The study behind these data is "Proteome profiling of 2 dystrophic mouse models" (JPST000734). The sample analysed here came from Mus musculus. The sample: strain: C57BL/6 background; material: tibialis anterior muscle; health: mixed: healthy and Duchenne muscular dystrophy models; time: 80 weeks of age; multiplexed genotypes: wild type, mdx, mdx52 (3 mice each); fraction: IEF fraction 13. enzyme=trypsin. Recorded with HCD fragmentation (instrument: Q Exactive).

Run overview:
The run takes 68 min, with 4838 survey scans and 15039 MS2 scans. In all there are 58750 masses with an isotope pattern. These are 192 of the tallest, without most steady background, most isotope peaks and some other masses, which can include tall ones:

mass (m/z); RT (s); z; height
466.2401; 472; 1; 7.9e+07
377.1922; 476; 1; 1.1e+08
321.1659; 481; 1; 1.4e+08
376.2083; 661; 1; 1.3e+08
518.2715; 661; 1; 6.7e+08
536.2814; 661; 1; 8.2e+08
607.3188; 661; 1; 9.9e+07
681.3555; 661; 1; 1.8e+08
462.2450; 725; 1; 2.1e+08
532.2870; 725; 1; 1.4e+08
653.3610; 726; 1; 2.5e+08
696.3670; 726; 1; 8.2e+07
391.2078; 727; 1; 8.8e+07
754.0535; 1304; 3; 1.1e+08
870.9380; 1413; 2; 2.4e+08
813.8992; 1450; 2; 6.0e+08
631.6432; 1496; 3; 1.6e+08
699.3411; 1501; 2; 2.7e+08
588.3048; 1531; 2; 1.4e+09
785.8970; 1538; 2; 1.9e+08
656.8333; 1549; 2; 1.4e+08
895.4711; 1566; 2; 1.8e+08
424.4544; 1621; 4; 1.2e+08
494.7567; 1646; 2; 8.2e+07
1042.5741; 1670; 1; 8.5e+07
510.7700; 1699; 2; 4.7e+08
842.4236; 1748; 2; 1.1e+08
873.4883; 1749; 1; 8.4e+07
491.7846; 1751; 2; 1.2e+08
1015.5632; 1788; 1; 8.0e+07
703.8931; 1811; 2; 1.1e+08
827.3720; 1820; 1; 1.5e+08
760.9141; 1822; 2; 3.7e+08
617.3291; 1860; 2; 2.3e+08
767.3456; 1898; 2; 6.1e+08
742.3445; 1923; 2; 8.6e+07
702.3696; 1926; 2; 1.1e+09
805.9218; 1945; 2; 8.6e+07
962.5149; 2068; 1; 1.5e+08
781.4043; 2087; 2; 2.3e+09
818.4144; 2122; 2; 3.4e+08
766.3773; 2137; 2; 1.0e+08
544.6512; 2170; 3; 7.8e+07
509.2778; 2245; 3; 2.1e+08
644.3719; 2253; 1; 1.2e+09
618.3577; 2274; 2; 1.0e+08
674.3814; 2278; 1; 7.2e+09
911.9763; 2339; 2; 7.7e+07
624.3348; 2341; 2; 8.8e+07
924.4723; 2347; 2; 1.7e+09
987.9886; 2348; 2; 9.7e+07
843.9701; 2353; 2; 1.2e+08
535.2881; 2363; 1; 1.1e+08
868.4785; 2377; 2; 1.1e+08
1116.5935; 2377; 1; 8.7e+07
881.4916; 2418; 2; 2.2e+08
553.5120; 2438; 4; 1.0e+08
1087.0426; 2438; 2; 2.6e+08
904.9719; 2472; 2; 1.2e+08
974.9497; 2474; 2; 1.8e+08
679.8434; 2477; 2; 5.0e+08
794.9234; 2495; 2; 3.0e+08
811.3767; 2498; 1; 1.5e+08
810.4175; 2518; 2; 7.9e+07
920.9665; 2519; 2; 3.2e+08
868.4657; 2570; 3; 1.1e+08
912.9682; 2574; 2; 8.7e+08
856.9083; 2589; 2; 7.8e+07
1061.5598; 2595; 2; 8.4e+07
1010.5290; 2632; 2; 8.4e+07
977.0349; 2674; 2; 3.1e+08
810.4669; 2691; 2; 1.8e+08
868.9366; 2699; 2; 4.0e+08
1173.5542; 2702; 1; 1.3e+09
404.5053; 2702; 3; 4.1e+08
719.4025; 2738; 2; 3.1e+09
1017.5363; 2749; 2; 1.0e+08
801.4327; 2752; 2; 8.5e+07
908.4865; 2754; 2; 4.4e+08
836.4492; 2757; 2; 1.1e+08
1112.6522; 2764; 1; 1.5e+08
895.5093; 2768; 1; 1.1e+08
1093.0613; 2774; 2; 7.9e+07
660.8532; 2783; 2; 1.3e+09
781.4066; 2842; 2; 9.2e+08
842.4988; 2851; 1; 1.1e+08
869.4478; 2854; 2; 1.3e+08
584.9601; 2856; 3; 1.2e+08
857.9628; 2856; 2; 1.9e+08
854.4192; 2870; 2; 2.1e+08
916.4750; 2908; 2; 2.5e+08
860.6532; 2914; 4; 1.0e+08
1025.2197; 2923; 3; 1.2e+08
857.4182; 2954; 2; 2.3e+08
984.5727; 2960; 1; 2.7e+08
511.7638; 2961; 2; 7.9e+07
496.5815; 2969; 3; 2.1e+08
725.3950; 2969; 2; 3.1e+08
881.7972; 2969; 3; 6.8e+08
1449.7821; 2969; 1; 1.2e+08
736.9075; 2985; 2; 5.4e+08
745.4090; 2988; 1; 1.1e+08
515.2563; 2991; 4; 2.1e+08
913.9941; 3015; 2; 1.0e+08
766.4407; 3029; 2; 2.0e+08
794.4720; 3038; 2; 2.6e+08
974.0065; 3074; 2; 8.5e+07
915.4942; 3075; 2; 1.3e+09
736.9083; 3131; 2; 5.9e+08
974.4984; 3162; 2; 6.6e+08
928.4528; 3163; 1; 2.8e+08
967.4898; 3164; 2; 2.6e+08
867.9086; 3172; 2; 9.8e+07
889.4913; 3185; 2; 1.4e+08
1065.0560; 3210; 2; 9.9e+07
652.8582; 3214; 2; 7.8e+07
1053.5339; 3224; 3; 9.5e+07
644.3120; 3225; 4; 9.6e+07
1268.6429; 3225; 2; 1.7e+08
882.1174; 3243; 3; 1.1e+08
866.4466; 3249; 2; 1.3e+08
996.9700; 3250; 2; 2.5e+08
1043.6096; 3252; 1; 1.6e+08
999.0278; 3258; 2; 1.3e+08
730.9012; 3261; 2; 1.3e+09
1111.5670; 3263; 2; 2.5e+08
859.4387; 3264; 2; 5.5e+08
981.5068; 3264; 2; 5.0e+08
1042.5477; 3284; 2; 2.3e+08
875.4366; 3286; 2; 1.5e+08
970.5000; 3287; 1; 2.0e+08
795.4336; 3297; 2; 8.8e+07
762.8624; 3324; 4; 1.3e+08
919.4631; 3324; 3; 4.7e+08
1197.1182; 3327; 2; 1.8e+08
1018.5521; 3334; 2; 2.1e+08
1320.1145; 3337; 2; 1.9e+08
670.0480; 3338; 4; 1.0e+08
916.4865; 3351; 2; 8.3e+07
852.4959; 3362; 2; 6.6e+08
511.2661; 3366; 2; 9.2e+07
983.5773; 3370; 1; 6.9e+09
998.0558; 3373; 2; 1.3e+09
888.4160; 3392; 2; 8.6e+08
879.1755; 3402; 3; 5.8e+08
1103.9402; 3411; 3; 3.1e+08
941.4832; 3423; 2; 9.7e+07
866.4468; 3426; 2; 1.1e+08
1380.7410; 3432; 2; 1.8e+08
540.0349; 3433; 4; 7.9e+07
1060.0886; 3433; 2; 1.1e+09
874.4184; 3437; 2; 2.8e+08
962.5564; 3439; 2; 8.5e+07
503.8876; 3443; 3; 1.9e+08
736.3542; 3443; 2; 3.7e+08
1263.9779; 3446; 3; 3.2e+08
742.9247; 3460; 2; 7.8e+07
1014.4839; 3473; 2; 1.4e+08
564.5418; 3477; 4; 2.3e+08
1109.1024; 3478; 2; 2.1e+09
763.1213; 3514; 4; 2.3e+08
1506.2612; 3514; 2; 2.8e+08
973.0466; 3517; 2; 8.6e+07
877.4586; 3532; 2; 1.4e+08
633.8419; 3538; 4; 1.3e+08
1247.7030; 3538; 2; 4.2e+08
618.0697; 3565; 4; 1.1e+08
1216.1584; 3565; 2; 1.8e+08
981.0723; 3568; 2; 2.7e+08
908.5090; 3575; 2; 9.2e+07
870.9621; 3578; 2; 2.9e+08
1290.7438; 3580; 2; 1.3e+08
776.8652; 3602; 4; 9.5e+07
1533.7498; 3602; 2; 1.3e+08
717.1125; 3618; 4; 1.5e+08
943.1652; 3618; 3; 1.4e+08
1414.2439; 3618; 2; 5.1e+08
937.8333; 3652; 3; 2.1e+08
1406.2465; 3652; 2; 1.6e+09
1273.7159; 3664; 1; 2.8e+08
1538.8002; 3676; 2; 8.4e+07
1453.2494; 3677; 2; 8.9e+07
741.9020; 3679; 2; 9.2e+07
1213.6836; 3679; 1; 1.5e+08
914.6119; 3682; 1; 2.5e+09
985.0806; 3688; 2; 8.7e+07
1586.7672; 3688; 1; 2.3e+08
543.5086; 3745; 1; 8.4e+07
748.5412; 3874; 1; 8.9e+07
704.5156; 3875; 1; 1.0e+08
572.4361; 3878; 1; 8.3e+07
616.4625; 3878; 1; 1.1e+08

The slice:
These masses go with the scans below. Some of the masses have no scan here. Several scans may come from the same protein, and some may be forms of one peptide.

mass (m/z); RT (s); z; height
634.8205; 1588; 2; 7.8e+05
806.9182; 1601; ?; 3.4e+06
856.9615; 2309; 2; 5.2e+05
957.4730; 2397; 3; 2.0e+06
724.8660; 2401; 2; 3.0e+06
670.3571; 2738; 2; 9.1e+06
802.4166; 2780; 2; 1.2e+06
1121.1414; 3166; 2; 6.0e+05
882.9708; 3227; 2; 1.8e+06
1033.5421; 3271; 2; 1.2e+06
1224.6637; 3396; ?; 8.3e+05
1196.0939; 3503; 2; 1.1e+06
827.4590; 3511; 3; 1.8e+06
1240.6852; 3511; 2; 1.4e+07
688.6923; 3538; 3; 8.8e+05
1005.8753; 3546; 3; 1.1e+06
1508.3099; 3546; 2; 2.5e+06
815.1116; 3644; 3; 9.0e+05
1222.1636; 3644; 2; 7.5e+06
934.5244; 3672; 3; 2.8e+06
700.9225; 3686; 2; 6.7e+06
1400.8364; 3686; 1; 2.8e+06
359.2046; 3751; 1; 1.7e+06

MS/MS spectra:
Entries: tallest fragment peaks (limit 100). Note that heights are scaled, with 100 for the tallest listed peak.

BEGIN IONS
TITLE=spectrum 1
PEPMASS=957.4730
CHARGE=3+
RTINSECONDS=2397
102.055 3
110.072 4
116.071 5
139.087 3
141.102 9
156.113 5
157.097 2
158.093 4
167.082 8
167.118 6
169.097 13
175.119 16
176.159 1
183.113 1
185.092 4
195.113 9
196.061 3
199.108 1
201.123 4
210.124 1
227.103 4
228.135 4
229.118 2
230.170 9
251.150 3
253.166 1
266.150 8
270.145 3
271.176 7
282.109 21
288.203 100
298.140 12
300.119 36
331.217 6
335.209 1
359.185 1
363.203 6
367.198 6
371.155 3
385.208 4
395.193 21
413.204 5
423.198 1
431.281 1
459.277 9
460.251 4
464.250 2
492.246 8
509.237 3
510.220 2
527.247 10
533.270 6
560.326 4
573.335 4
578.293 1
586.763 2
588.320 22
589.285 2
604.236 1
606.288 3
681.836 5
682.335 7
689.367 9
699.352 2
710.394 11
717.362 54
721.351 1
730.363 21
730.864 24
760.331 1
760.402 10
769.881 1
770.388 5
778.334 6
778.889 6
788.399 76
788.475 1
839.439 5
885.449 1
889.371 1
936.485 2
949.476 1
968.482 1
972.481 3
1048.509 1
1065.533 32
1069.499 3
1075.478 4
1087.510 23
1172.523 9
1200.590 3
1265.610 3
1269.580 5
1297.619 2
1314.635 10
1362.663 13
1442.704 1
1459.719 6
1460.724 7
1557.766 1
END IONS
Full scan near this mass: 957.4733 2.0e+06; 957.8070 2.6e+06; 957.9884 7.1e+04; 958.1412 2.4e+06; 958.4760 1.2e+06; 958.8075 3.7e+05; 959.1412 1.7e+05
Fragment assignments: y1 at 175.119 | y2 at 288.203 | y4 at 460.251 | y5 at 573.335 | y6 at 710.394 | y7 at 839.439 | y8 at 968.482 | y9 at 1065.533 | y9 2+ at 533.270 | y11 at 1265.610 | y12 at 1362.663 | y12 2+ at 681.836 | y13 at 1459.719 | y13 2+ at 730.363 | y14 2+ at 778.889 | b1 at 331.217 | b2 at 459.277 | b3 at 588.320 | b4 at 717.362 | b5 at 788.399 | b6 at 885.449 | b7 at 972.481 | b8 at 1087.510 | b9 at 1200.590 | b10 at 1314.635 | y1-NH3 at 158.093 | y2-NH3 at 271.176 | y9-NH3 at 1048.509 | y13-NH3 at 1442.704 | y13-H2O 2+ at 721.351 | y14-H2O 2+ at 769.881 | b4-H2O at 699.352 | b5-H2O at 770.388 | b8-H2O at 1069.499 | b10-NH3 at 1297.619 | a2 at 431.281 | a3 at 560.326 | a4 at 689.367 | a5 at 760.402 | int(AP-CO) at 141.102 | int(PS-CO) at 157.097 | int(PS-H2O) at 167.082 | int(PP-CO) at 167.118 | int(AP) at 169.097 | int(PS) at 185.092 | int(PP) at 195.113 | int(EP-CO) at 199.108 | int(DL-CO) at 201.123 | int(EP) at 227.103 | int(LN) at 228.135 | int(DL) at 229.118 | int(HL) at 251.150 | int(PPA) at 266.150 | int(PSD-H2O) at 282.109 | int(EAP) at 298.140 | int(PSD) at 300.119 | int(PPPA) at 363.203 | int(APSD) at 371.155 | int(PPAE) at 395.193 | int(PSDL) at 413.204 | int(HLGD) at 423.198 | int(PPPAE) at 492.246 | int(EEHL) at 509.237 | int(PSDLN) at 527.247 | int(PEEHL) at 606.288 | imm E at 102.055 | imm H at 110.072 | whole tag at 230.170 | y12 2+ isotope at 682.335 | y13 2+ isotope at 730.864 | y13 isotope at 1460.724
Peptide matches:
  (+229.16)-TQEEAPSDLNPPPAEPEEHLGDLR, 0.99
From: EH domain binding protein 1-like 1 (Ehbp1l1, E9QP49)

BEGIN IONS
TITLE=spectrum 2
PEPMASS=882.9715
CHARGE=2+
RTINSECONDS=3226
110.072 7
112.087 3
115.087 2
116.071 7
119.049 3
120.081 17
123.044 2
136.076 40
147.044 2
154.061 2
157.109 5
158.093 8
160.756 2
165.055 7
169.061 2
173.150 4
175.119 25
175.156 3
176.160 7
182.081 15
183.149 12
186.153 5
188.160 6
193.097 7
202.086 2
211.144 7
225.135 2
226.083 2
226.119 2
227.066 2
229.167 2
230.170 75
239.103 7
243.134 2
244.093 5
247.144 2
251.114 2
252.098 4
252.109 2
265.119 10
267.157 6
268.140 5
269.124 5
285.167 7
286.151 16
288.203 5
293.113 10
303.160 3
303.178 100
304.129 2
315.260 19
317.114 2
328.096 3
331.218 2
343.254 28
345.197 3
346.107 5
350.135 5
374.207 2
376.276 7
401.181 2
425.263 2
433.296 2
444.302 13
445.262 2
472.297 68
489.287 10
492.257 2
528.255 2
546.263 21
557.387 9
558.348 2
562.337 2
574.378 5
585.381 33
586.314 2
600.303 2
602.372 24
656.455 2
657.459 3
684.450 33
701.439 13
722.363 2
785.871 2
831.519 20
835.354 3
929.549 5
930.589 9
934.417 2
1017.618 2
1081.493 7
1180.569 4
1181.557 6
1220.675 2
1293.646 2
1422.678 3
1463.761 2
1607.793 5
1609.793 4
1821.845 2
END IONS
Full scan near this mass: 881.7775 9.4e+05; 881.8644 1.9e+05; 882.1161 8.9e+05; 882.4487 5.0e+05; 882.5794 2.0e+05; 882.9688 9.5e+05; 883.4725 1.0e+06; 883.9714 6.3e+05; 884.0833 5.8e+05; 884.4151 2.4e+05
Fragment assignments: y1 at 175.119 | y2 at 303.178 | y4 at 546.263 | y7 at 835.354 | y8 at 934.417 | y9 at 1081.493 | y10 at 1180.569 | y11 at 1293.646 | y12 at 1422.678 | b1 at 343.254 | b2 at 472.297 | b3 at 585.381 | b4 at 684.450 | b5 at 831.519 | b6 at 930.589 | b7 at 1017.618 | y1-H2O at 157.109 | y1-NH3 at 158.093 | y2-H2O at 285.167 | y2-NH3 at 286.151 | y3-NH3 at 401.181 | y4-H2O at 528.255 | a1 at 315.260 | a2 at 444.302 | a3 at 557.387 | a4 at 656.455 | int(EI) at 243.134 | int(DQ) at 244.093 | int(VF) at 247.144 | imm R-NH3 at 112.087 | imm F at 120.081 | whole tag at 230.170
Peptide matches:
  (+229.16)-LEIVFVSSDQDQR, 0.99
From: Nucleoredoxin (Nxn, P97346)

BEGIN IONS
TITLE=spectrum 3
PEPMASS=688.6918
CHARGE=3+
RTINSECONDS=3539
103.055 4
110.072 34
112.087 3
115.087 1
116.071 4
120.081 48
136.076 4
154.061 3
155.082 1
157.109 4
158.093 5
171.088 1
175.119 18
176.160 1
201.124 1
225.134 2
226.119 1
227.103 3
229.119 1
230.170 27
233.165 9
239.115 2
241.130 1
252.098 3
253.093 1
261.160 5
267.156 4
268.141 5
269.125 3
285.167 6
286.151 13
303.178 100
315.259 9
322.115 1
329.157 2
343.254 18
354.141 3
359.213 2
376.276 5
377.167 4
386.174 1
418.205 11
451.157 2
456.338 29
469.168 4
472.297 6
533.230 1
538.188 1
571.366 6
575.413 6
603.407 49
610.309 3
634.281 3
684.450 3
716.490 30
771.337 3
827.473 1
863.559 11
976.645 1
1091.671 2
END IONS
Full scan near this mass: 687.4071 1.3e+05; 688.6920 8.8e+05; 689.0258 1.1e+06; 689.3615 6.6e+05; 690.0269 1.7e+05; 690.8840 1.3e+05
Fragment assignments: y1 at 175.119 | y2 at 303.178 | y3 at 418.205 | y4 at 533.230 | y5 at 634.281 | y6 at 771.337 | y6 2+ at 386.174 | b1 at 343.254 | b2 at 456.338 | b3 at 603.407 | b4 at 716.490 | b5 at 863.559 | b6 at 976.645 | b7 at 1091.671 | y1-H2O at 157.109 | y1-NH3 at 158.093 | y2-H2O at 285.167 | y2-NH3 at 286.151 | y6-H2O 2+ at 377.167 | a1 at 315.259 | a3 at 575.413 | int(ID-CO) at 201.124 | int(ID) at 229.119 | int(LF-CO) at 233.165 | int(HT) at 239.115 | int(DH) at 253.093 | int(LF) at 261.160 | int(DHT) at 354.141 | int(DHTD) at 469.168 | imm H at 110.072 | imm R-NH3 at 112.087 | imm F at 120.081 | whole tag at 230.170
Peptide matches:
  (+229.16)-ILFIFIDSDHTDN(+0.98)QR, 0.99
From: Protein disulfide-isomerase (P4hb, P09103)

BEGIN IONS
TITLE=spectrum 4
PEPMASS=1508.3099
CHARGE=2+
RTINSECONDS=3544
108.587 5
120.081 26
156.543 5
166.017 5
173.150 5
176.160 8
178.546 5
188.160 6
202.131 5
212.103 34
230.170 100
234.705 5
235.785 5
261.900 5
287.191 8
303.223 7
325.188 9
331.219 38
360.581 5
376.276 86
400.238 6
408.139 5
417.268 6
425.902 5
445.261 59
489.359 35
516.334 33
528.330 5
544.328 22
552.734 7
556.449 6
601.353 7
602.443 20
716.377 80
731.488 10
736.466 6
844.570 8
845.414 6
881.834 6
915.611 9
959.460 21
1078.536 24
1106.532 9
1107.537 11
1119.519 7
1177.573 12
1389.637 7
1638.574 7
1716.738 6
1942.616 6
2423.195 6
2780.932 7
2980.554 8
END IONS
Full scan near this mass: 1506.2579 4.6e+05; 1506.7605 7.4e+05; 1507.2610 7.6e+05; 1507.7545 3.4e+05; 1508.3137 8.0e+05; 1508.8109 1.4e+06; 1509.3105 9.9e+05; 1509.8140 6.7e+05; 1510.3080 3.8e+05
Fragment assignments: y1 at 376.276 | y2 at 489.359 | y3 at 602.443 | y4 at 731.488 | y5 at 844.570 | y6 at 915.611 | b1 at 331.219 | b2 at 445.261 | b3 at 544.328 | b4 at 601.353 | b5 at 716.377 | b6 at 845.414 | b8 at 959.460 | b9 at 1106.532 | b10 at 1177.573 | a1 at 303.223 | a2 at 417.268 | a3 at 516.334 | a9 at 1078.536 | int(PN) at 212.103 | int(PNI) at 325.188 | imm F at 120.081 | whole tag at 230.170 | b9 isotope at 1107.537
Peptide matches:
  (+229.16)-TNVGDEGGFAPNILENNEALELLK(+229.16), 0.99
From: Beta-enolase (Eno3, P21550)

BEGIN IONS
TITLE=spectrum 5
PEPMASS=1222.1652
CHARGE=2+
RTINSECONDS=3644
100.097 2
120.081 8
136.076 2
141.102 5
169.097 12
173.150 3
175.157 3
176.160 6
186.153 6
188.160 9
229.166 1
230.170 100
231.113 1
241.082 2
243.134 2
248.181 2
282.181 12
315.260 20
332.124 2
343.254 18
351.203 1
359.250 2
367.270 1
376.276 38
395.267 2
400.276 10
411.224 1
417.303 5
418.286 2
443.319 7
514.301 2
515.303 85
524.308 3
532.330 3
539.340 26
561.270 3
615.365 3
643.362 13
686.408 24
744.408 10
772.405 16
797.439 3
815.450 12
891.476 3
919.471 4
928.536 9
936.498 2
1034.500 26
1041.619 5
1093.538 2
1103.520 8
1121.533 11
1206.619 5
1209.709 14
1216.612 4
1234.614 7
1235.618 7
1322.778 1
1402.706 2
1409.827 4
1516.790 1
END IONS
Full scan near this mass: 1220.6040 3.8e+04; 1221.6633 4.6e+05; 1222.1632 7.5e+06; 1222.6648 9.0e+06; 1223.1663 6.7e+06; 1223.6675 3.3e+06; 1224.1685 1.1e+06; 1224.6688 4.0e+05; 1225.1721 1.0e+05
Fragment assignments: y1 at 376.276 | y2 at 539.340 | y3 at 686.408 | y4 at 815.450 | y5 at 928.536 | y6 at 1041.619 | y8 at 1209.709 | y10 at 1409.827 | b1 at 343.254 | b2 at 400.276 | b3 at 515.303 | b4 at 643.362 | b5 at 772.405 | b6 at 919.471 | b7 at 1034.500 | b8 at 1121.533 | b9 at 1234.614 | b11 at 1402.706 | y1-NH3 at 359.250 | y4-H2O at 797.439 | b8-H2O at 1103.520 | b9-H2O at 1216.612 | a1 at 315.260 | a4 at 615.365 | a5 at 744.408 | a6 at 891.476 | a8 at 1093.538 | a9 at 1206.619 | int(PA-CO) at 141.102 | int(PA) at 169.097 | int(LE) at 243.134 | int(LPA) at 282.181 | int(LPAL) at 395.267 | int(PALLE) at 524.308 | imm F at 120.081 | imm Y at 136.076 | whole tag at 230.170 | b9 isotope at 1235.618
Peptide matches:
  (+229.16)-IGDQEFDSLPALLEFYK(+229.16), 0.99
From: Adapter molecule crk (Crk, Q64010)

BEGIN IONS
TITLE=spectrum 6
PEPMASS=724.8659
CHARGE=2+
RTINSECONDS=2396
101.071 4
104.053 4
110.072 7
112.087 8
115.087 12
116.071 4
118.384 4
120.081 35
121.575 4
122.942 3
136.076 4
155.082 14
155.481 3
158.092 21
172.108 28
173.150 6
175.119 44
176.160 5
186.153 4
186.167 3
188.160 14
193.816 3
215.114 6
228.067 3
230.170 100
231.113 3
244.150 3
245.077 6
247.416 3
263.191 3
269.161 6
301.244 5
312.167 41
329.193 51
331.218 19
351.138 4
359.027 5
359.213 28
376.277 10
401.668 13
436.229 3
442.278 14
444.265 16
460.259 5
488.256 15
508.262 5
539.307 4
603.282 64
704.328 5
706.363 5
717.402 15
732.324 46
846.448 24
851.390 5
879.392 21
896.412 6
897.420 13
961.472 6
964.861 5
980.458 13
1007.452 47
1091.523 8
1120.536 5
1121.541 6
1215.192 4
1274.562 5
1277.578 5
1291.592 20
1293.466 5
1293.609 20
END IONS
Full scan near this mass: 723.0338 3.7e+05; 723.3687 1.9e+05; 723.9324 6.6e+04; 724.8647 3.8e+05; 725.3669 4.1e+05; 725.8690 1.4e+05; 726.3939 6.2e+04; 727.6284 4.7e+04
Fragment assignments: y1 at 175.119 | y3 at 329.193 | y4 at 442.278 | y6 at 717.402 | y7 at 846.448 | y8 at 961.472 | b1 at 359.213 | b2 at 488.256 | b3 at 603.282 | b4 at 732.324 | b5 at 879.392 | b6 at 1007.452 | b7 at 1120.536 | y1-NH3 at 158.092 | y2-NH3 at 215.114 | y3-NH3 at 312.167 | a1 at 331.218 | a2 at 460.259 | a4 at 704.328 | int(PG) at 155.082 | int(ED) at 245.077 | imm Q at 101.071 | imm R-NH3 at 112.087 | imm F at 120.081 | whole tag at 230.170 | b7 isotope at 1121.541
Peptide matches:
  (+229.16)-EEDEFQIPGR, 0.99
From: Spartin (Spart, Q8R1X6)

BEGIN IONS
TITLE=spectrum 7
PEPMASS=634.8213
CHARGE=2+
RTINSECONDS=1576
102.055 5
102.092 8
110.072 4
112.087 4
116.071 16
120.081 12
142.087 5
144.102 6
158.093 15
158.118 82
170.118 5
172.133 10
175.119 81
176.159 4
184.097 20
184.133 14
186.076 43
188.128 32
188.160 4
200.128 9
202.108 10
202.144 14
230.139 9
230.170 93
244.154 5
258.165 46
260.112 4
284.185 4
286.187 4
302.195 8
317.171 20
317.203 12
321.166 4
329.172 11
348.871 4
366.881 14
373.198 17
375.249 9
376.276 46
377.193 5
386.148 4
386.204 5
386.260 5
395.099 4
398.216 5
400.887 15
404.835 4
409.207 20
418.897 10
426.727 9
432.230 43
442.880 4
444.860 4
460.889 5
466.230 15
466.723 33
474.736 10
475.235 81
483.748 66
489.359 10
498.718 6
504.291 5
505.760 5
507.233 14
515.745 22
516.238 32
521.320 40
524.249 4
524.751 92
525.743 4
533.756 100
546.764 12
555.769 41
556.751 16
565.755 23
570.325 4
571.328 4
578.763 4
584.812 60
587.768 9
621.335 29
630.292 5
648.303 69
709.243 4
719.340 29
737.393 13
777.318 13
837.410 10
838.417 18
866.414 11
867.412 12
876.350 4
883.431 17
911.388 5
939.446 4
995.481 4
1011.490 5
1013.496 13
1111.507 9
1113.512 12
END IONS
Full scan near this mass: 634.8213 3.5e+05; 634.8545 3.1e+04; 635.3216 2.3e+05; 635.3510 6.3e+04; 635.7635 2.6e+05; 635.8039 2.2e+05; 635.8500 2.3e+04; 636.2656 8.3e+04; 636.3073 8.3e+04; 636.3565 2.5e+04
Fragment assignments: y1 at 175.119 | y4 at 621.335 | y6 at 837.410 | b1 at 317.203 | b2 at 432.230 | b4 at 648.303 | b5 at 719.340 | b6 at 866.414 | y1-NH3 at 158.093 | y2-NH3 at 386.204 | b4-H2O at 630.292 | a6 at 838.417 | imm R-NH3 at 112.087 | imm F at 120.081 | whole tag at 230.170
Peptide matches:
  (+229.16)-SDTDAFK(+100.02)R, 0.90
From: Carnitine O-palmitoyltransferase 2, mitochondrial (Cpt2, P52825)

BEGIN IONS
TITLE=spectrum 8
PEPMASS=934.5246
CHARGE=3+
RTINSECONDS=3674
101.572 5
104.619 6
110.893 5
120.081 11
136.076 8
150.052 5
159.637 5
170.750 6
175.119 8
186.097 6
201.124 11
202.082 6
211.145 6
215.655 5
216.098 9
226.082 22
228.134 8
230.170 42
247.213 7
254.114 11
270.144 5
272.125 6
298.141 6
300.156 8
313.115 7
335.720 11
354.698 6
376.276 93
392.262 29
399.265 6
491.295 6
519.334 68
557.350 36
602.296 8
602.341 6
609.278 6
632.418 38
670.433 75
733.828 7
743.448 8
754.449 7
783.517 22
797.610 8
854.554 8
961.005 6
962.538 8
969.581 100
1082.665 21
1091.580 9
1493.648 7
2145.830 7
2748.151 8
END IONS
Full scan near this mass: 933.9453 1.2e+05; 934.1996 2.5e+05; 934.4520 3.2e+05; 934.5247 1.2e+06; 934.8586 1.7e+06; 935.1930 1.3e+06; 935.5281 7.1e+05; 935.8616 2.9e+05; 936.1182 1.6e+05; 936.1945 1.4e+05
Fragment assignments: y1 at 376.276 | y2 at 519.334 | y3 at 632.418 | y6 at 962.538 | y7 at 1091.580 | b3 at 557.350 | b4 at 670.433 | b5 at 783.517 | b6 at 854.554 | b7 at 969.581 | b8 at 1082.665 | y4-NH3 at 743.448 | int(SL) at 201.124 | int(NS) at 202.082 | int(SQ) at 216.098 | int(VQ) at 228.134 | int(LAD) at 300.156 | whole tag at 230.170
Peptide matches:
  (+229.16)-VVELLADIVQNSSLEDSQIE(+14.02)K(+229.16), 0.90
From: Cytochrome b-c1 complex subunit 1, mitochondrial (Uqcrc1, Q9CZ13)

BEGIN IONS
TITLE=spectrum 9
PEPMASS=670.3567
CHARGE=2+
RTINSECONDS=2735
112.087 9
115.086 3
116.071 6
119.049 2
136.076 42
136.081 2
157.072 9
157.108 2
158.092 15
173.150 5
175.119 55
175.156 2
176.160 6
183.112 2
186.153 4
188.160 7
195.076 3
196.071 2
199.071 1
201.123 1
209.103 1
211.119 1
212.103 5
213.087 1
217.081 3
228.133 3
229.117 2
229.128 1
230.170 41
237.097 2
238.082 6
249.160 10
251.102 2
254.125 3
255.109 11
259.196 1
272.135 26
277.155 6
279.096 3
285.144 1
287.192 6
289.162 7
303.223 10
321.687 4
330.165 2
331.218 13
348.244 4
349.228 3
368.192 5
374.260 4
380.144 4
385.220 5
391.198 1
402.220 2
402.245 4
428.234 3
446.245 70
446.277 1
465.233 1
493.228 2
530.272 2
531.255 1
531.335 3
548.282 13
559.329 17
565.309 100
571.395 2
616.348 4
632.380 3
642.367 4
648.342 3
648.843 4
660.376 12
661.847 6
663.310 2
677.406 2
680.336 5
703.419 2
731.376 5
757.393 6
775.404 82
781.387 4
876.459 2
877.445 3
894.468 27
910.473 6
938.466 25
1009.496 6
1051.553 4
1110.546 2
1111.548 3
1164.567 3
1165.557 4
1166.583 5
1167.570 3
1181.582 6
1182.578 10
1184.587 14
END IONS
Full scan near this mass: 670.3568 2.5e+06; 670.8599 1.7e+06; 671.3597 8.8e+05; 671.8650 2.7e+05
Fragment assignments: y1 at 175.119 | y2 at 289.162 | y3 at 402.245 | y4 at 565.309 | y5 at 680.336 | y6 at 781.387 | y6 2+ at 391.198 | y7 at 894.468 | y8 at 1009.496 | b1 at 331.218 | b2 at 446.245 | b3 at 559.329 | b4 at 660.376 | b5 at 775.404 | b6 at 938.466 | b7 at 1051.553 | y1-H2O at 157.108 | y1-NH3 at 158.092 | y2-NH3 at 272.135 | y3-NH3 at 385.220 | y4-NH3 at 548.282 | y5-NH3 at 663.310 | y7-H2O at 876.459 | y7-NH3 at 877.445 | b2-H2O at 428.234 | b4-H2O at 642.367 | b5-H2O at 757.393 | a1 at 303.223 | a3 at 531.335 | a4 at 632.380 | a6 at 910.473 | parent-NH3 2+ at 661.847 | int(TD-H2O) at 199.071 | int(DL-CO) at 201.123 | int(TD) at 217.081 | int(LN) at 228.133 | int(DL) at 229.117 | int(YL-CO) at 249.160 | int(DY-CO) at 251.102 | int(YL) at 277.155 | int(DY) at 279.096 | int(DLT) at 330.165 | int(TDY) at 380.144 | int(LTDY) at 493.228 | imm R-NH3 at 112.087 | imm Y at 136.076 | whole tag at 230.170
Peptide matches:
  (+229.16)-TDLTDYLNR, 0.99
From: Cytochrome b-c1 complex subunit 1, mitochondrial (Uqcrc1, Q9CZ13)

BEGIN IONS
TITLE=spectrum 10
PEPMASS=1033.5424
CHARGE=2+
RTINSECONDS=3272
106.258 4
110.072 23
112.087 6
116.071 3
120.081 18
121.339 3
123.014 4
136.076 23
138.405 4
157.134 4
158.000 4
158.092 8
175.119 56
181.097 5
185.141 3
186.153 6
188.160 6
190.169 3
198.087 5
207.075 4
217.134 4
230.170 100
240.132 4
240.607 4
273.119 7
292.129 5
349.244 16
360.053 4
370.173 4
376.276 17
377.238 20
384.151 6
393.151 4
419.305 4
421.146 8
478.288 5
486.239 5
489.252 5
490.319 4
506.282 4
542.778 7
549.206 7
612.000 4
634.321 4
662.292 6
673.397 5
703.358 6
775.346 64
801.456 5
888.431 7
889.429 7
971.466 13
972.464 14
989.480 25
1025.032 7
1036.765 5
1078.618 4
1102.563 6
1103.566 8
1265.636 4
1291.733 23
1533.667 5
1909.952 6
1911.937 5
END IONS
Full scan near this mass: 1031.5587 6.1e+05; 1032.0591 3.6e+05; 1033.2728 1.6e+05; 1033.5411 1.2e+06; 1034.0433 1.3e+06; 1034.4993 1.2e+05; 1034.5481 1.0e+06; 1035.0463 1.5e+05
Fragment assignments: y1 at 175.119 | y6 at 673.397 | y7 at 801.456 | y11 at 1291.733 | b1 at 377.238 | b2 at 506.282 | b5 at 775.346 | b6 at 888.431 | b7 at 989.480 | b8 at 1102.563 | b9 at 1265.636 | y1-NH3 at 158.092 | b7-H2O at 971.466 | a1 at 349.244 | a2 at 478.288 | parent-NH3 2+ at 1025.032 | int(SNA) at 273.119 | int(YQ) at 292.129 | imm R-NH3 at 112.087 | imm F at 120.081 | imm Y at 136.076 | whole tag at 230.170 | b6 isotope at 889.429 | b7-H2O isotope at 972.464 | b8 isotope at 1103.566
Peptide matches:
  (+229.16)-FED(-18.01)GDLTLYQSNAILR, 0.45
  (+229.16)-FEDGD(-18.01)LTLYQSNAILR, 0.45
From: Glutathione S-transferase P 1 (Gstp1, P19157) (or a close relative)

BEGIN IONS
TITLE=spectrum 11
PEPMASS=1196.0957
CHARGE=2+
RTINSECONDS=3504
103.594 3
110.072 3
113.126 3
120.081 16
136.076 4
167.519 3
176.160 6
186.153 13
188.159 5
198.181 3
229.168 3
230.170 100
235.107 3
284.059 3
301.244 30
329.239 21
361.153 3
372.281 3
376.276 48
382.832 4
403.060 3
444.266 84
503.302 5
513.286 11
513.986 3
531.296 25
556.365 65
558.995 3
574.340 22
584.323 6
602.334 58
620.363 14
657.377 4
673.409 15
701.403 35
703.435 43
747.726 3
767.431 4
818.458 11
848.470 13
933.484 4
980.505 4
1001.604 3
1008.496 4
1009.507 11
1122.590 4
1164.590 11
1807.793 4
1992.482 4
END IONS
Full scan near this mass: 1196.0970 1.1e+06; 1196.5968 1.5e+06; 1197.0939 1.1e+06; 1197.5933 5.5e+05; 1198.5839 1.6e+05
Fragment assignments: y1 at 376.276 | y3 at 620.363 | y4 at 767.431 | b1 at 329.239 | b2 at 444.266 | b3 at 531.296 | b4 at 602.334 | b5 at 701.403 | b6 at 848.470 | b7 at 1008.496 | y3-CH4SO at 556.365 | y4-CH4SO at 703.435 | y5-CH4SO at 818.458 | y6-CH4SO at 933.484 | b3-H2O at 513.286 | b4-H2O at 584.323 | a1 at 301.244 | a3 at 503.302 | a4 at 574.340 | a5 at 673.409 | a7 at 980.505 | imm F at 120.081 | whole tag at 230.170
Peptide matches:
  (+229.16)-VDSAVFC(+57.02)LC(+57.02)LDDFPM(+15.99)K(+229.16), 0.99
From: Carnitine O-palmitoyltransferase 2, mitochondrial (Cpt2, P52825)

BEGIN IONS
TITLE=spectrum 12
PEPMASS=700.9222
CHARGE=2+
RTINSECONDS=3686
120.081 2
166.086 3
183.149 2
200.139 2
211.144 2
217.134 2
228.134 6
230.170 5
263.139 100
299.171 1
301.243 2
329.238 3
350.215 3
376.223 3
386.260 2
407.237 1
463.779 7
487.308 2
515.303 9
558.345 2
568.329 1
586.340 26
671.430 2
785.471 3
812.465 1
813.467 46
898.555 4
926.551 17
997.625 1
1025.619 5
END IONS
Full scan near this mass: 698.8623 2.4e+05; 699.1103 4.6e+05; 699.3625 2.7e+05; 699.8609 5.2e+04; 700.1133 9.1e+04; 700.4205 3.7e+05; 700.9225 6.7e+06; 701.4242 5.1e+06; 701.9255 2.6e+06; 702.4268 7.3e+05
Fragment assignments: y1 at 166.086 | y2 at 263.139 | y3 at 376.223 | b1 at 329.238 | b2 at 386.260 | b3 at 515.303 | b4 at 586.340 | b6 at 813.467 | b7 at 926.551 | b8 at 1025.619 | b4-H2O at 568.329 | a1 at 301.243 | a3 at 487.308 | a4 at 558.345 | a6 at 785.471 | a7 at 898.555 | a8 at 997.625 | int(IP-CO) at 183.149 | int(LN-CO) at 200.139 | int(IP) at 211.144 | int(LN) at 228.134 | int(ALN) at 299.171 | imm F at 120.081 | whole tag at 230.170
Peptide matches:
  (+229.16)-VGEALNLVIPF, 0.99
From: Myosin-binding protein C, fast-type (Mybpc2, Q5XKE0)

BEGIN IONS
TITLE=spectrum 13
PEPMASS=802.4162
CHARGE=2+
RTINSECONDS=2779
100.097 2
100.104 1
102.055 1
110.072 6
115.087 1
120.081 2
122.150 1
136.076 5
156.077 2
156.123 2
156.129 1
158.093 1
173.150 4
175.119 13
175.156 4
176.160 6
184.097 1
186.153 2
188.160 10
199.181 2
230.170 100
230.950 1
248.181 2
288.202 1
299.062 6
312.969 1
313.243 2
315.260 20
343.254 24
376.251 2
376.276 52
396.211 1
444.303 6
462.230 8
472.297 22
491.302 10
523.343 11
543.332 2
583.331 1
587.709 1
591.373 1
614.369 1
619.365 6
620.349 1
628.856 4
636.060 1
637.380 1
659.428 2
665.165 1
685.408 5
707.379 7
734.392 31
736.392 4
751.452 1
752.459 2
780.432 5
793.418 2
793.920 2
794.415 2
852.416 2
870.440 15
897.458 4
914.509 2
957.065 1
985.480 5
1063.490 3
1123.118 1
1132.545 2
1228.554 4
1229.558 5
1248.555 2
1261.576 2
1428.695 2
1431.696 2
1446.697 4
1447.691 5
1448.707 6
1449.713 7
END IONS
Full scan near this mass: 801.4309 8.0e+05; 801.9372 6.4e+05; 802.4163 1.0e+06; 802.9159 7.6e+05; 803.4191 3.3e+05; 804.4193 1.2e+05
Fragment assignments: y1 at 376.276 | y2 at 491.302 | y3 at 620.349 | y4 at 707.379 | y5 at 870.440 | y6 at 985.480 | y7 at 1132.545 | y8 at 1261.576 | b1 at 343.254 | b2 at 472.297 | b3 at 619.365 | b4 at 734.392 | b5 at 897.458 | b8 at 1228.554 | a1 at 315.260 | a2 at 444.303 | a3 at 591.373 | parent-H2O 2+ at 793.418 | imm E at 102.055 | imm F at 120.081 | imm Y at 136.076 | whole tag at 230.170 | parent-H2O 2+ isotope at 793.920 | parent-H2O 2+ 2nd isotope at 794.415 | b8 isotope at 1229.558
Peptide matches:
  (+229.16)-LEFDYSEDK(+229.16), 0.99
From: Transforming, acidic coiled-coil containing protein 2 (Tacc2, E9Q8T1)

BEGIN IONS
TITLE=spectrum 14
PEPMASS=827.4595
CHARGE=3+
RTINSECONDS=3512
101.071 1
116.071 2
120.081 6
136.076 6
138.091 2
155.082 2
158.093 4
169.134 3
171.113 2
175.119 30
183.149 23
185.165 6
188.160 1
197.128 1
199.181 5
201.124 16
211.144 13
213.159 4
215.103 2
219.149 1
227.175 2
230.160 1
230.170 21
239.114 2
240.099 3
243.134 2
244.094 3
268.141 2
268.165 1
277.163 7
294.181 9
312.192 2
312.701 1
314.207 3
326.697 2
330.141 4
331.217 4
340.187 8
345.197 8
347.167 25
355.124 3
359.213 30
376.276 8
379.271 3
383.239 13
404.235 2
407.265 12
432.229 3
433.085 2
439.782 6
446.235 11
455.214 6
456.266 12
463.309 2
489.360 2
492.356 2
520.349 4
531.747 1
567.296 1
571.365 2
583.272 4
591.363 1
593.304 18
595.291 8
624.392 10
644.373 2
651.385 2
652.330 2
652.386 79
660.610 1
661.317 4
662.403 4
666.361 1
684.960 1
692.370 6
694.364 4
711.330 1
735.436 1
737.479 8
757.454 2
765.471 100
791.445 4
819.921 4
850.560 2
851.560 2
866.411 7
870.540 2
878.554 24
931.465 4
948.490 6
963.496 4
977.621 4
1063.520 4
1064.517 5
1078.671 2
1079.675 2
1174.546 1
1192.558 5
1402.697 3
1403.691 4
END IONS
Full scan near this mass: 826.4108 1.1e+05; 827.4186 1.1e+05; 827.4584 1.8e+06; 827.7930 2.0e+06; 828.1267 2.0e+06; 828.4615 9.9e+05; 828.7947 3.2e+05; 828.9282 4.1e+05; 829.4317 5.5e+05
Fragment assignments: y1 at 175.119 | y3 at 347.167 | y4 at 446.235 | y5 at 593.304 | y6 at 692.370 | y8 at 948.490 | y9 at 1063.520 | y10 at 1192.558 | y12 at 1402.697 | b1 at 359.213 | b2 at 456.266 | b4 at 652.386 | b5 at 765.471 | b6 at 878.554 | b7 at 977.621 | b8 at 1078.671 | y1-NH3 at 158.093 | y3-NH3 at 330.141 | y8-NH3 at 931.465 | y10-H2O at 1174.546 | a1 at 331.217 | a4 at 624.392 | a5 at 737.479 | a6 at 850.560 | int(PV-CO) at 169.134 | int(PL-CO) at 183.149 | int(VL-CO) at 185.165 | int(PV) at 197.128 | int(LI-CO) at 199.181 | int(VT) at 201.124 | int(PL) at 211.144 | int(VL) at 213.159 | int(LI) at 227.175 | int(LE) at 243.134 | int(DQ) at 244.094 | int(PPV) at 294.181 | int(TPL) at 312.192 | int(IVT) at 314.207 | int(PLE) at 340.187 | int(PPVL) at 407.265 | int(PLED) at 455.214 | int(PPVLI) at 520.349 | int(PLEDQ) at 583.272 | int(PLEDQQ) at 711.330 | imm Q at 101.071 | imm F at 120.081 | whole tag at 230.170 | y9 isotope at 1064.517 | b8 isotope at 1079.675 | y12 isotope at 1403.691
Peptide matches:
  (+229.16)-EPPVLIVTPLEDQQVFVGDR, 0.99
From: Myosin-binding protein C, fast-type (Mybpc2, Q5XKE0)

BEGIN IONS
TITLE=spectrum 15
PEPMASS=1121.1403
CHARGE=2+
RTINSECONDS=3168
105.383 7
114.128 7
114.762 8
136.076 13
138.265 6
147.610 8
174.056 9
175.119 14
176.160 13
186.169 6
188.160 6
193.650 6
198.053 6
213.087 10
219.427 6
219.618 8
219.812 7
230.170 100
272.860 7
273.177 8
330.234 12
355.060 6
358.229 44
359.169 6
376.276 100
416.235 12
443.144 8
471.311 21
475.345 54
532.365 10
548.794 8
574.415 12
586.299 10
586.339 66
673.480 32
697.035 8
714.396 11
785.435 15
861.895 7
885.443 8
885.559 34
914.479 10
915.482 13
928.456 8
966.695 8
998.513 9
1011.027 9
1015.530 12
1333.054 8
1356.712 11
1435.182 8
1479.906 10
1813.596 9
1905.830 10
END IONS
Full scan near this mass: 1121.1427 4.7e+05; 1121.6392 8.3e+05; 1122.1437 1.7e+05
Fragment assignments: y1 at 376.276 | y2 at 475.345 | y3 at 574.415 | y4 at 673.480 | y6 at 885.559 | b1 at 358.229 | b2 at 471.311 | b3 at 586.339 | b4 at 714.396 | b5 at 785.435 | b6 at 914.479 | b7 at 1015.530 | b10 at 1356.712 | a1 at 330.234 | int(PD) at 213.087 | whole tag at 230.170
Peptide matches:
  (+229.16)-QLDQAETVLEPDVVVK(+229.16), 0.99
From: Selenoprotein S (Selenos, Q9BCZ4)

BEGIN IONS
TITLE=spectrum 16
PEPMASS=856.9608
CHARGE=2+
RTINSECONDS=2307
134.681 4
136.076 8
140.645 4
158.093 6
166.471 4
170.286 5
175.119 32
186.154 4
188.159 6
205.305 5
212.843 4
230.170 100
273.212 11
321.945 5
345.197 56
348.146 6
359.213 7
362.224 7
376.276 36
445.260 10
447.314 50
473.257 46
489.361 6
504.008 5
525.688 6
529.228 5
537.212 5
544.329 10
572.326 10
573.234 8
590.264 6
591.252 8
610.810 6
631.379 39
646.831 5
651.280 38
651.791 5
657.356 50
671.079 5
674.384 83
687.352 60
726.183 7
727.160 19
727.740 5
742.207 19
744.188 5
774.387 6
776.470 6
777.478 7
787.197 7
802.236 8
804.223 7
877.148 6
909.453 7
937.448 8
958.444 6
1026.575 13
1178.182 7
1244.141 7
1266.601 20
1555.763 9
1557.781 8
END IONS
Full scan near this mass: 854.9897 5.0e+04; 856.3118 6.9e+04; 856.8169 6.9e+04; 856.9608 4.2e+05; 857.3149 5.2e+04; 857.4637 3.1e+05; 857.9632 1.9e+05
Fragment assignments: y1 at 376.276 | y2 at 447.314 | y5 at 776.470 | y7 at 1026.575 | b1 at 345.197 | b2 at 473.257 | b3 at 572.326 | b4 at 687.352 | b5 at 774.387 | b6 at 937.448 | b9 at 1266.601 | a2 at 445.260 | a3 at 544.329 | a6 at 909.453 | imm Y at 136.076 | whole tag at 230.170
Peptide matches:
  (+229.16)-DQVDSYSLEAK(+229.16), 0.99
From: Echinoderm microtubule-associated protein-like 1 (Eml1, Q05BC3)

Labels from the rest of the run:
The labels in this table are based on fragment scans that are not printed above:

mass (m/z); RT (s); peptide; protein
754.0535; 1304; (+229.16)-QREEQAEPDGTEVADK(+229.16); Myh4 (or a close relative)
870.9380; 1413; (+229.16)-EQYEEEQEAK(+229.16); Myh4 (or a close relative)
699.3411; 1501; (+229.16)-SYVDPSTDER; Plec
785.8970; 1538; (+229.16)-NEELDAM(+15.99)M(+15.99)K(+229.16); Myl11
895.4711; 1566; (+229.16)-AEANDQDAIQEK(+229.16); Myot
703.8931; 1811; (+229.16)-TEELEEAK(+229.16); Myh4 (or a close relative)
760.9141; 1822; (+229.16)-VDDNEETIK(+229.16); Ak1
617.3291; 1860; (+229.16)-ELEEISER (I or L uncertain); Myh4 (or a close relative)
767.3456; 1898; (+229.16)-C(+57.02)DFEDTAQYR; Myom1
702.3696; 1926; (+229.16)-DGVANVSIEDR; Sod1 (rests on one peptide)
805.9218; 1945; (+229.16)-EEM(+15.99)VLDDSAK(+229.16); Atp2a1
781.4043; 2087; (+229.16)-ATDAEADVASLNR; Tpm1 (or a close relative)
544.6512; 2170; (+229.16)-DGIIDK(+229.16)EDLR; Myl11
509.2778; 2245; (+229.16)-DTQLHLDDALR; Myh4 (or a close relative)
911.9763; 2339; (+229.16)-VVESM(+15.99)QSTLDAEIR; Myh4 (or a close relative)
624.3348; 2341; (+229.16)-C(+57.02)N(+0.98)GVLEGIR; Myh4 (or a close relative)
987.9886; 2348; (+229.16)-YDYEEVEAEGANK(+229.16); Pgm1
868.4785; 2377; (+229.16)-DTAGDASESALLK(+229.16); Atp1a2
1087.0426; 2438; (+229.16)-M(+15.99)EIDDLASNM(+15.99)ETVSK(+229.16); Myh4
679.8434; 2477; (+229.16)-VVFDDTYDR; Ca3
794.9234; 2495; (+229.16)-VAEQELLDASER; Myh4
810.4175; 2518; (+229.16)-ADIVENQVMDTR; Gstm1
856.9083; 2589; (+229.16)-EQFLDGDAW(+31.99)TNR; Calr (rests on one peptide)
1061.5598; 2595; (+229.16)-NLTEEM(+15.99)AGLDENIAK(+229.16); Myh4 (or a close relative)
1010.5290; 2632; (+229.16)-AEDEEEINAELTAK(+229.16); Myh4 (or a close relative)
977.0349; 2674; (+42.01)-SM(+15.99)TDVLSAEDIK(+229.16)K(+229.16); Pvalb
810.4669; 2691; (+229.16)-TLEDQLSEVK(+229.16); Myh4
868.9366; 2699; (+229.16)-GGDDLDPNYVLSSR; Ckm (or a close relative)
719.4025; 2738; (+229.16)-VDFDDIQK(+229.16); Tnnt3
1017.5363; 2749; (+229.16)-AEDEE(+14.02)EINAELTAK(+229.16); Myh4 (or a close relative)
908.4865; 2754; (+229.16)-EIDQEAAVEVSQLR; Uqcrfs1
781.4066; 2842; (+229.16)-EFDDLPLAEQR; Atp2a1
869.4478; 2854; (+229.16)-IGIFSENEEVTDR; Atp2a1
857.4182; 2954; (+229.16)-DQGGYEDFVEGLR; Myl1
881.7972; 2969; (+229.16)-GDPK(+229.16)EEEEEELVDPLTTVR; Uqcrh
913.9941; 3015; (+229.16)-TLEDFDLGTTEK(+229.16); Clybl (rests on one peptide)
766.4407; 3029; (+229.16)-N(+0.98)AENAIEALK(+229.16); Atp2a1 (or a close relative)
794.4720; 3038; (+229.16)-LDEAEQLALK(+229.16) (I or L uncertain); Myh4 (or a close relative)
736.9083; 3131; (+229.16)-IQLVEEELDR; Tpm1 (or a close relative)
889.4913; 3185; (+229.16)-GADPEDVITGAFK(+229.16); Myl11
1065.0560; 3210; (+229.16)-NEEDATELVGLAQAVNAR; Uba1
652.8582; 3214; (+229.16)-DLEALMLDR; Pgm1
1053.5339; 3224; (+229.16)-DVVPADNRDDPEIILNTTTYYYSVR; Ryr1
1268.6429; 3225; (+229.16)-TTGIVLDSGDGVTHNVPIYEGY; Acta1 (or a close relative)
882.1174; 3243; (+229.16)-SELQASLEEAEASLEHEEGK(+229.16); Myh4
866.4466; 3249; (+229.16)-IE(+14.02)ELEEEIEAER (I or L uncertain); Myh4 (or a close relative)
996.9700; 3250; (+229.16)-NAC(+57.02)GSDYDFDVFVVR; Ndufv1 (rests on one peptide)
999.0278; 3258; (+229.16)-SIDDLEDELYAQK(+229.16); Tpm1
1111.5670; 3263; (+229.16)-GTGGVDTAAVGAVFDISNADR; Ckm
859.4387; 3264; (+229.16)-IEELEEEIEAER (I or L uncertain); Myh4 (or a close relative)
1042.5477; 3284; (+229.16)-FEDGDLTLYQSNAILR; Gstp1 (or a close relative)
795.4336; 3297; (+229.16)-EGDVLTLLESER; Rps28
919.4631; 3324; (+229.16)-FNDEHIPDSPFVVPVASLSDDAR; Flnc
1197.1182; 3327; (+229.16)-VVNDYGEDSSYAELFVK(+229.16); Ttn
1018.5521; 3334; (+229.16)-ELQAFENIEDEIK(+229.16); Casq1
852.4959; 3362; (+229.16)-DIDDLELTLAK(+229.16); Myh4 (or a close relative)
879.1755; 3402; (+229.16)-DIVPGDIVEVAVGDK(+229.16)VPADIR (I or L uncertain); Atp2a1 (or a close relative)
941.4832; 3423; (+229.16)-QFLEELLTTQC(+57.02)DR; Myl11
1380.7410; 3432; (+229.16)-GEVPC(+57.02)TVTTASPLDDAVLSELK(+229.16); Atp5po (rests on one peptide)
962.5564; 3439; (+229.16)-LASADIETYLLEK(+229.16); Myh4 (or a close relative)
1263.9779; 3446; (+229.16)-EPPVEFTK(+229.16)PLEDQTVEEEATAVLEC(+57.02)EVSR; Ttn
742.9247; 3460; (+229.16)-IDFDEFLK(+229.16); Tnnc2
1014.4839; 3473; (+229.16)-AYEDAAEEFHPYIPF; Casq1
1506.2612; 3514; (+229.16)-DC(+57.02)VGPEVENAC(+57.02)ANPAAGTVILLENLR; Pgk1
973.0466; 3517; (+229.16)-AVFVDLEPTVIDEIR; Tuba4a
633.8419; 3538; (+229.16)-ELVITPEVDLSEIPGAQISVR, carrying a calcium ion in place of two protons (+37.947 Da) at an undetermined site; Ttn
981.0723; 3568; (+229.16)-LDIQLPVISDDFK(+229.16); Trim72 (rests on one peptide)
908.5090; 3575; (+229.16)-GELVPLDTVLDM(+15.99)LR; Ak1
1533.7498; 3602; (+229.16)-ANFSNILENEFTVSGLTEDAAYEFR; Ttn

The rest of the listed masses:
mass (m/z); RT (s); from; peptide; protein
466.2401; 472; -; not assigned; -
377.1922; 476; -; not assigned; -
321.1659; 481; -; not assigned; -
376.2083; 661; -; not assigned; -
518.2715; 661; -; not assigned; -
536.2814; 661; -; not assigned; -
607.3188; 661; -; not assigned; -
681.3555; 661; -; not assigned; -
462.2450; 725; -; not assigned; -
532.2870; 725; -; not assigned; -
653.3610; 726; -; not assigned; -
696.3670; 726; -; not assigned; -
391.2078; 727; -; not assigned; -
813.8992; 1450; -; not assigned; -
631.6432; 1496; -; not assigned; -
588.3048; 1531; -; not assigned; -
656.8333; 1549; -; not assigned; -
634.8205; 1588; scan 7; (+229.16)-SDTDAFK(+100.02)R; Cpt2
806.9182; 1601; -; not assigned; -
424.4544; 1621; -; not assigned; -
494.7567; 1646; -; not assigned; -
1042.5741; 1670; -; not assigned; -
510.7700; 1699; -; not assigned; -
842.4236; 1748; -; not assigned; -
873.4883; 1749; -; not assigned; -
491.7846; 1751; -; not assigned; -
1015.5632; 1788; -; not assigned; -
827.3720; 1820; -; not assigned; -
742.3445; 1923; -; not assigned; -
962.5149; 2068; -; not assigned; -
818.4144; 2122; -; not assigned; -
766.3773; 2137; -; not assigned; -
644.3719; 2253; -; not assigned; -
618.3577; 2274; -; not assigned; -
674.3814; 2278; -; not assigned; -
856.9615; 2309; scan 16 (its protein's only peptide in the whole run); (+229.16)-DQVDSYSLEAK(+229.16); Eml1 (rests on one peptide)
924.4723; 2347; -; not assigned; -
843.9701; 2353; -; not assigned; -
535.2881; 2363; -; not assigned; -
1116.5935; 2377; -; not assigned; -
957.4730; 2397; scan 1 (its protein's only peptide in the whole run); (+229.16)-TQEEAPSDLNPPPAEPEEHLGDLR; Ehbp1l1 (rests on one peptide)
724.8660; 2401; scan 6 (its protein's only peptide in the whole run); (+229.16)-EEDEFQIPGR; Spart (rests on one peptide)
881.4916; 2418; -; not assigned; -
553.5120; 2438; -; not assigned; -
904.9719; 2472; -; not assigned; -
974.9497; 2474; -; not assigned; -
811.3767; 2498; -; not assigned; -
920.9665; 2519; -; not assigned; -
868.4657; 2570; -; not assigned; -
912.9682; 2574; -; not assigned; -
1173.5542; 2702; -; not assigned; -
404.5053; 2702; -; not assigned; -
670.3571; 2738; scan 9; (+229.16)-TDLTDYLNR; Uqcrc1
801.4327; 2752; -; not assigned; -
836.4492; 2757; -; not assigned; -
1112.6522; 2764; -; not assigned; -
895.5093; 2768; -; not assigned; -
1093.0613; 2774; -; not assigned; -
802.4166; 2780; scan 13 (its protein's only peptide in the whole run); (+229.16)-LEFDYSEDK(+229.16); Tacc2 (rests on one peptide)
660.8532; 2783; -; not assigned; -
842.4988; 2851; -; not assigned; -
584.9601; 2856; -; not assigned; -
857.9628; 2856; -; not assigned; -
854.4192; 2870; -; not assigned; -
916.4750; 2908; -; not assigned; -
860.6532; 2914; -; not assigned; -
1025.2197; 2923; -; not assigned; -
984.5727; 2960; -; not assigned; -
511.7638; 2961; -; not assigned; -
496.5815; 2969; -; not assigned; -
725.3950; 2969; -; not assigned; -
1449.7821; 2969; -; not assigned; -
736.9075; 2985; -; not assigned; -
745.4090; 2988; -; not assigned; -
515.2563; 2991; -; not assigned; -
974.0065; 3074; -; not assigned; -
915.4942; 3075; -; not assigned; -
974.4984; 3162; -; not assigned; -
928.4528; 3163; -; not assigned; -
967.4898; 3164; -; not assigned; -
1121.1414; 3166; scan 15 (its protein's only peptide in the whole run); (+229.16)-QLDQAETVLEPDVVVK(+229.16); Selenos (rests on one peptide)
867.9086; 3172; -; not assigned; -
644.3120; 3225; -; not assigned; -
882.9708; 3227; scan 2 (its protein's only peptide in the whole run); (+229.16)-LEIVFVSSDQDQR; Nxn (rests on one peptide)
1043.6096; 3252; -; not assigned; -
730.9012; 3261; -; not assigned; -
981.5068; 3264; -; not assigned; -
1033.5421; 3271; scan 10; (+229.16)-FED(-18.01)GDLTLYQSNAILR (site uncertain); Gstp1 (or a close relative)
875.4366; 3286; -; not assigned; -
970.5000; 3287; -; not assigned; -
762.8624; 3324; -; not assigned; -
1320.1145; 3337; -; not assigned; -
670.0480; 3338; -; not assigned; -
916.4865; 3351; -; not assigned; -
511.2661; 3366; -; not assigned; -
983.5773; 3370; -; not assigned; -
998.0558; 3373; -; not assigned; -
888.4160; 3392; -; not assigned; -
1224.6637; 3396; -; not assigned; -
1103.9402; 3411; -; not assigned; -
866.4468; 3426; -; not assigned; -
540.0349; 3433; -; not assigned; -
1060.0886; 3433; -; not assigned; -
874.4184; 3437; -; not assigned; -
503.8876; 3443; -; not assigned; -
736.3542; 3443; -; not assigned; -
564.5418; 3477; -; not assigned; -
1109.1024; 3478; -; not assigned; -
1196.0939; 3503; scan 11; (+229.16)-VDSAVFC(+57.02)LC(+57.02)LDDFPM(+15.99)K(+229.16); Cpt2
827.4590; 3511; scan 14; (+229.16)-EPPVLIVTPLEDQQVFVGDR; Mybpc2
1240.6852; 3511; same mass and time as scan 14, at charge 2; (+229.16)-EPPVLIVTPLEDQQVFVGDR; Mybpc2
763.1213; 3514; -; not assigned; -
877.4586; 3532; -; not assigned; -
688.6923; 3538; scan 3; (+229.16)-ILFIFIDSDHTDN(+0.98)QR; P4hb
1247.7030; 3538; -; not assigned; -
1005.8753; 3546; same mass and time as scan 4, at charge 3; (+229.16)-TNVGDEGGFAPNILENNEALELLK(+229.16); Eno3
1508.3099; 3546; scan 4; (+229.16)-TNVGDEGGFAPNILENNEALELLK(+229.16); Eno3
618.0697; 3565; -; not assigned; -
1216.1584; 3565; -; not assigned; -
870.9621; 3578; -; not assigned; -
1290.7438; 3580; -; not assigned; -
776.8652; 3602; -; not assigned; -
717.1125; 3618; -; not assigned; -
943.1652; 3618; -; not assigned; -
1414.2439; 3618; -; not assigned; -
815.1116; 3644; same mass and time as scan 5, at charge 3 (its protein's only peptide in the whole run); (+229.16)-IGDQEFDSLPALLEFYK(+229.16); Crk (rests on one peptide)
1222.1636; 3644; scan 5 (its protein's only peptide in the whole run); (+229.16)-IGDQEFDSLPALLEFYK(+229.16); Crk (rests on one peptide)
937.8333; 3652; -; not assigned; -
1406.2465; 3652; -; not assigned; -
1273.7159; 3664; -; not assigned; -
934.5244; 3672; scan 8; (+229.16)-VVELLADIVQNSSLEDSQIE(+14.02)K(+229.16); Uqcrc1
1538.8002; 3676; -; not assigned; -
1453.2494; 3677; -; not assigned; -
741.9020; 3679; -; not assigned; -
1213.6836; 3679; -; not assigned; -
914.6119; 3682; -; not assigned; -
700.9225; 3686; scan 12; (+229.16)-VGEALNLVIPF; Mybpc2
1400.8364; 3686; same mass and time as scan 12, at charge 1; (+229.16)-VGEALNLVIPF; Mybpc2
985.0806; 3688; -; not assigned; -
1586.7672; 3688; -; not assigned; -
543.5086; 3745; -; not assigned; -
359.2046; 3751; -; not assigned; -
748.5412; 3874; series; likely an ethoxylated polymer, one of a series 44.026 Da apart in neutral mass; -
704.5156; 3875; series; likely an ethoxylated polymer, one of a series 44.026 Da apart in neutral mass; -
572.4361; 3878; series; likely an ethoxylated polymer, one of a series 44.026 Da apart in neutral mass; -
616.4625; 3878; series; likely an ethoxylated polymer, one of a series 44.026 Da apart in neutral mass; -

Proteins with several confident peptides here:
- Scans 7 and 11: 2 peptides of Carnitine O-palmitoyltransferase 2, mitochondrial (Cpt2, P52825). These scans cover residues 183-190 and 318-333 of its 658 residues.
- Scans 8 and 9: 2 peptides of Cytochrome b-c1 complex subunit 1, mitochondrial (Uqcrc1, Q9CZ13). These scans cover residues 143-163 and 214-222 of its 480 residues.
- Scans 12 and 14: 2 peptides of Myosin-binding protein C, fast-type (Mybpc2, Q5XKE0). These scans cover residues 338-357 and 849-859 of its 1136 residues.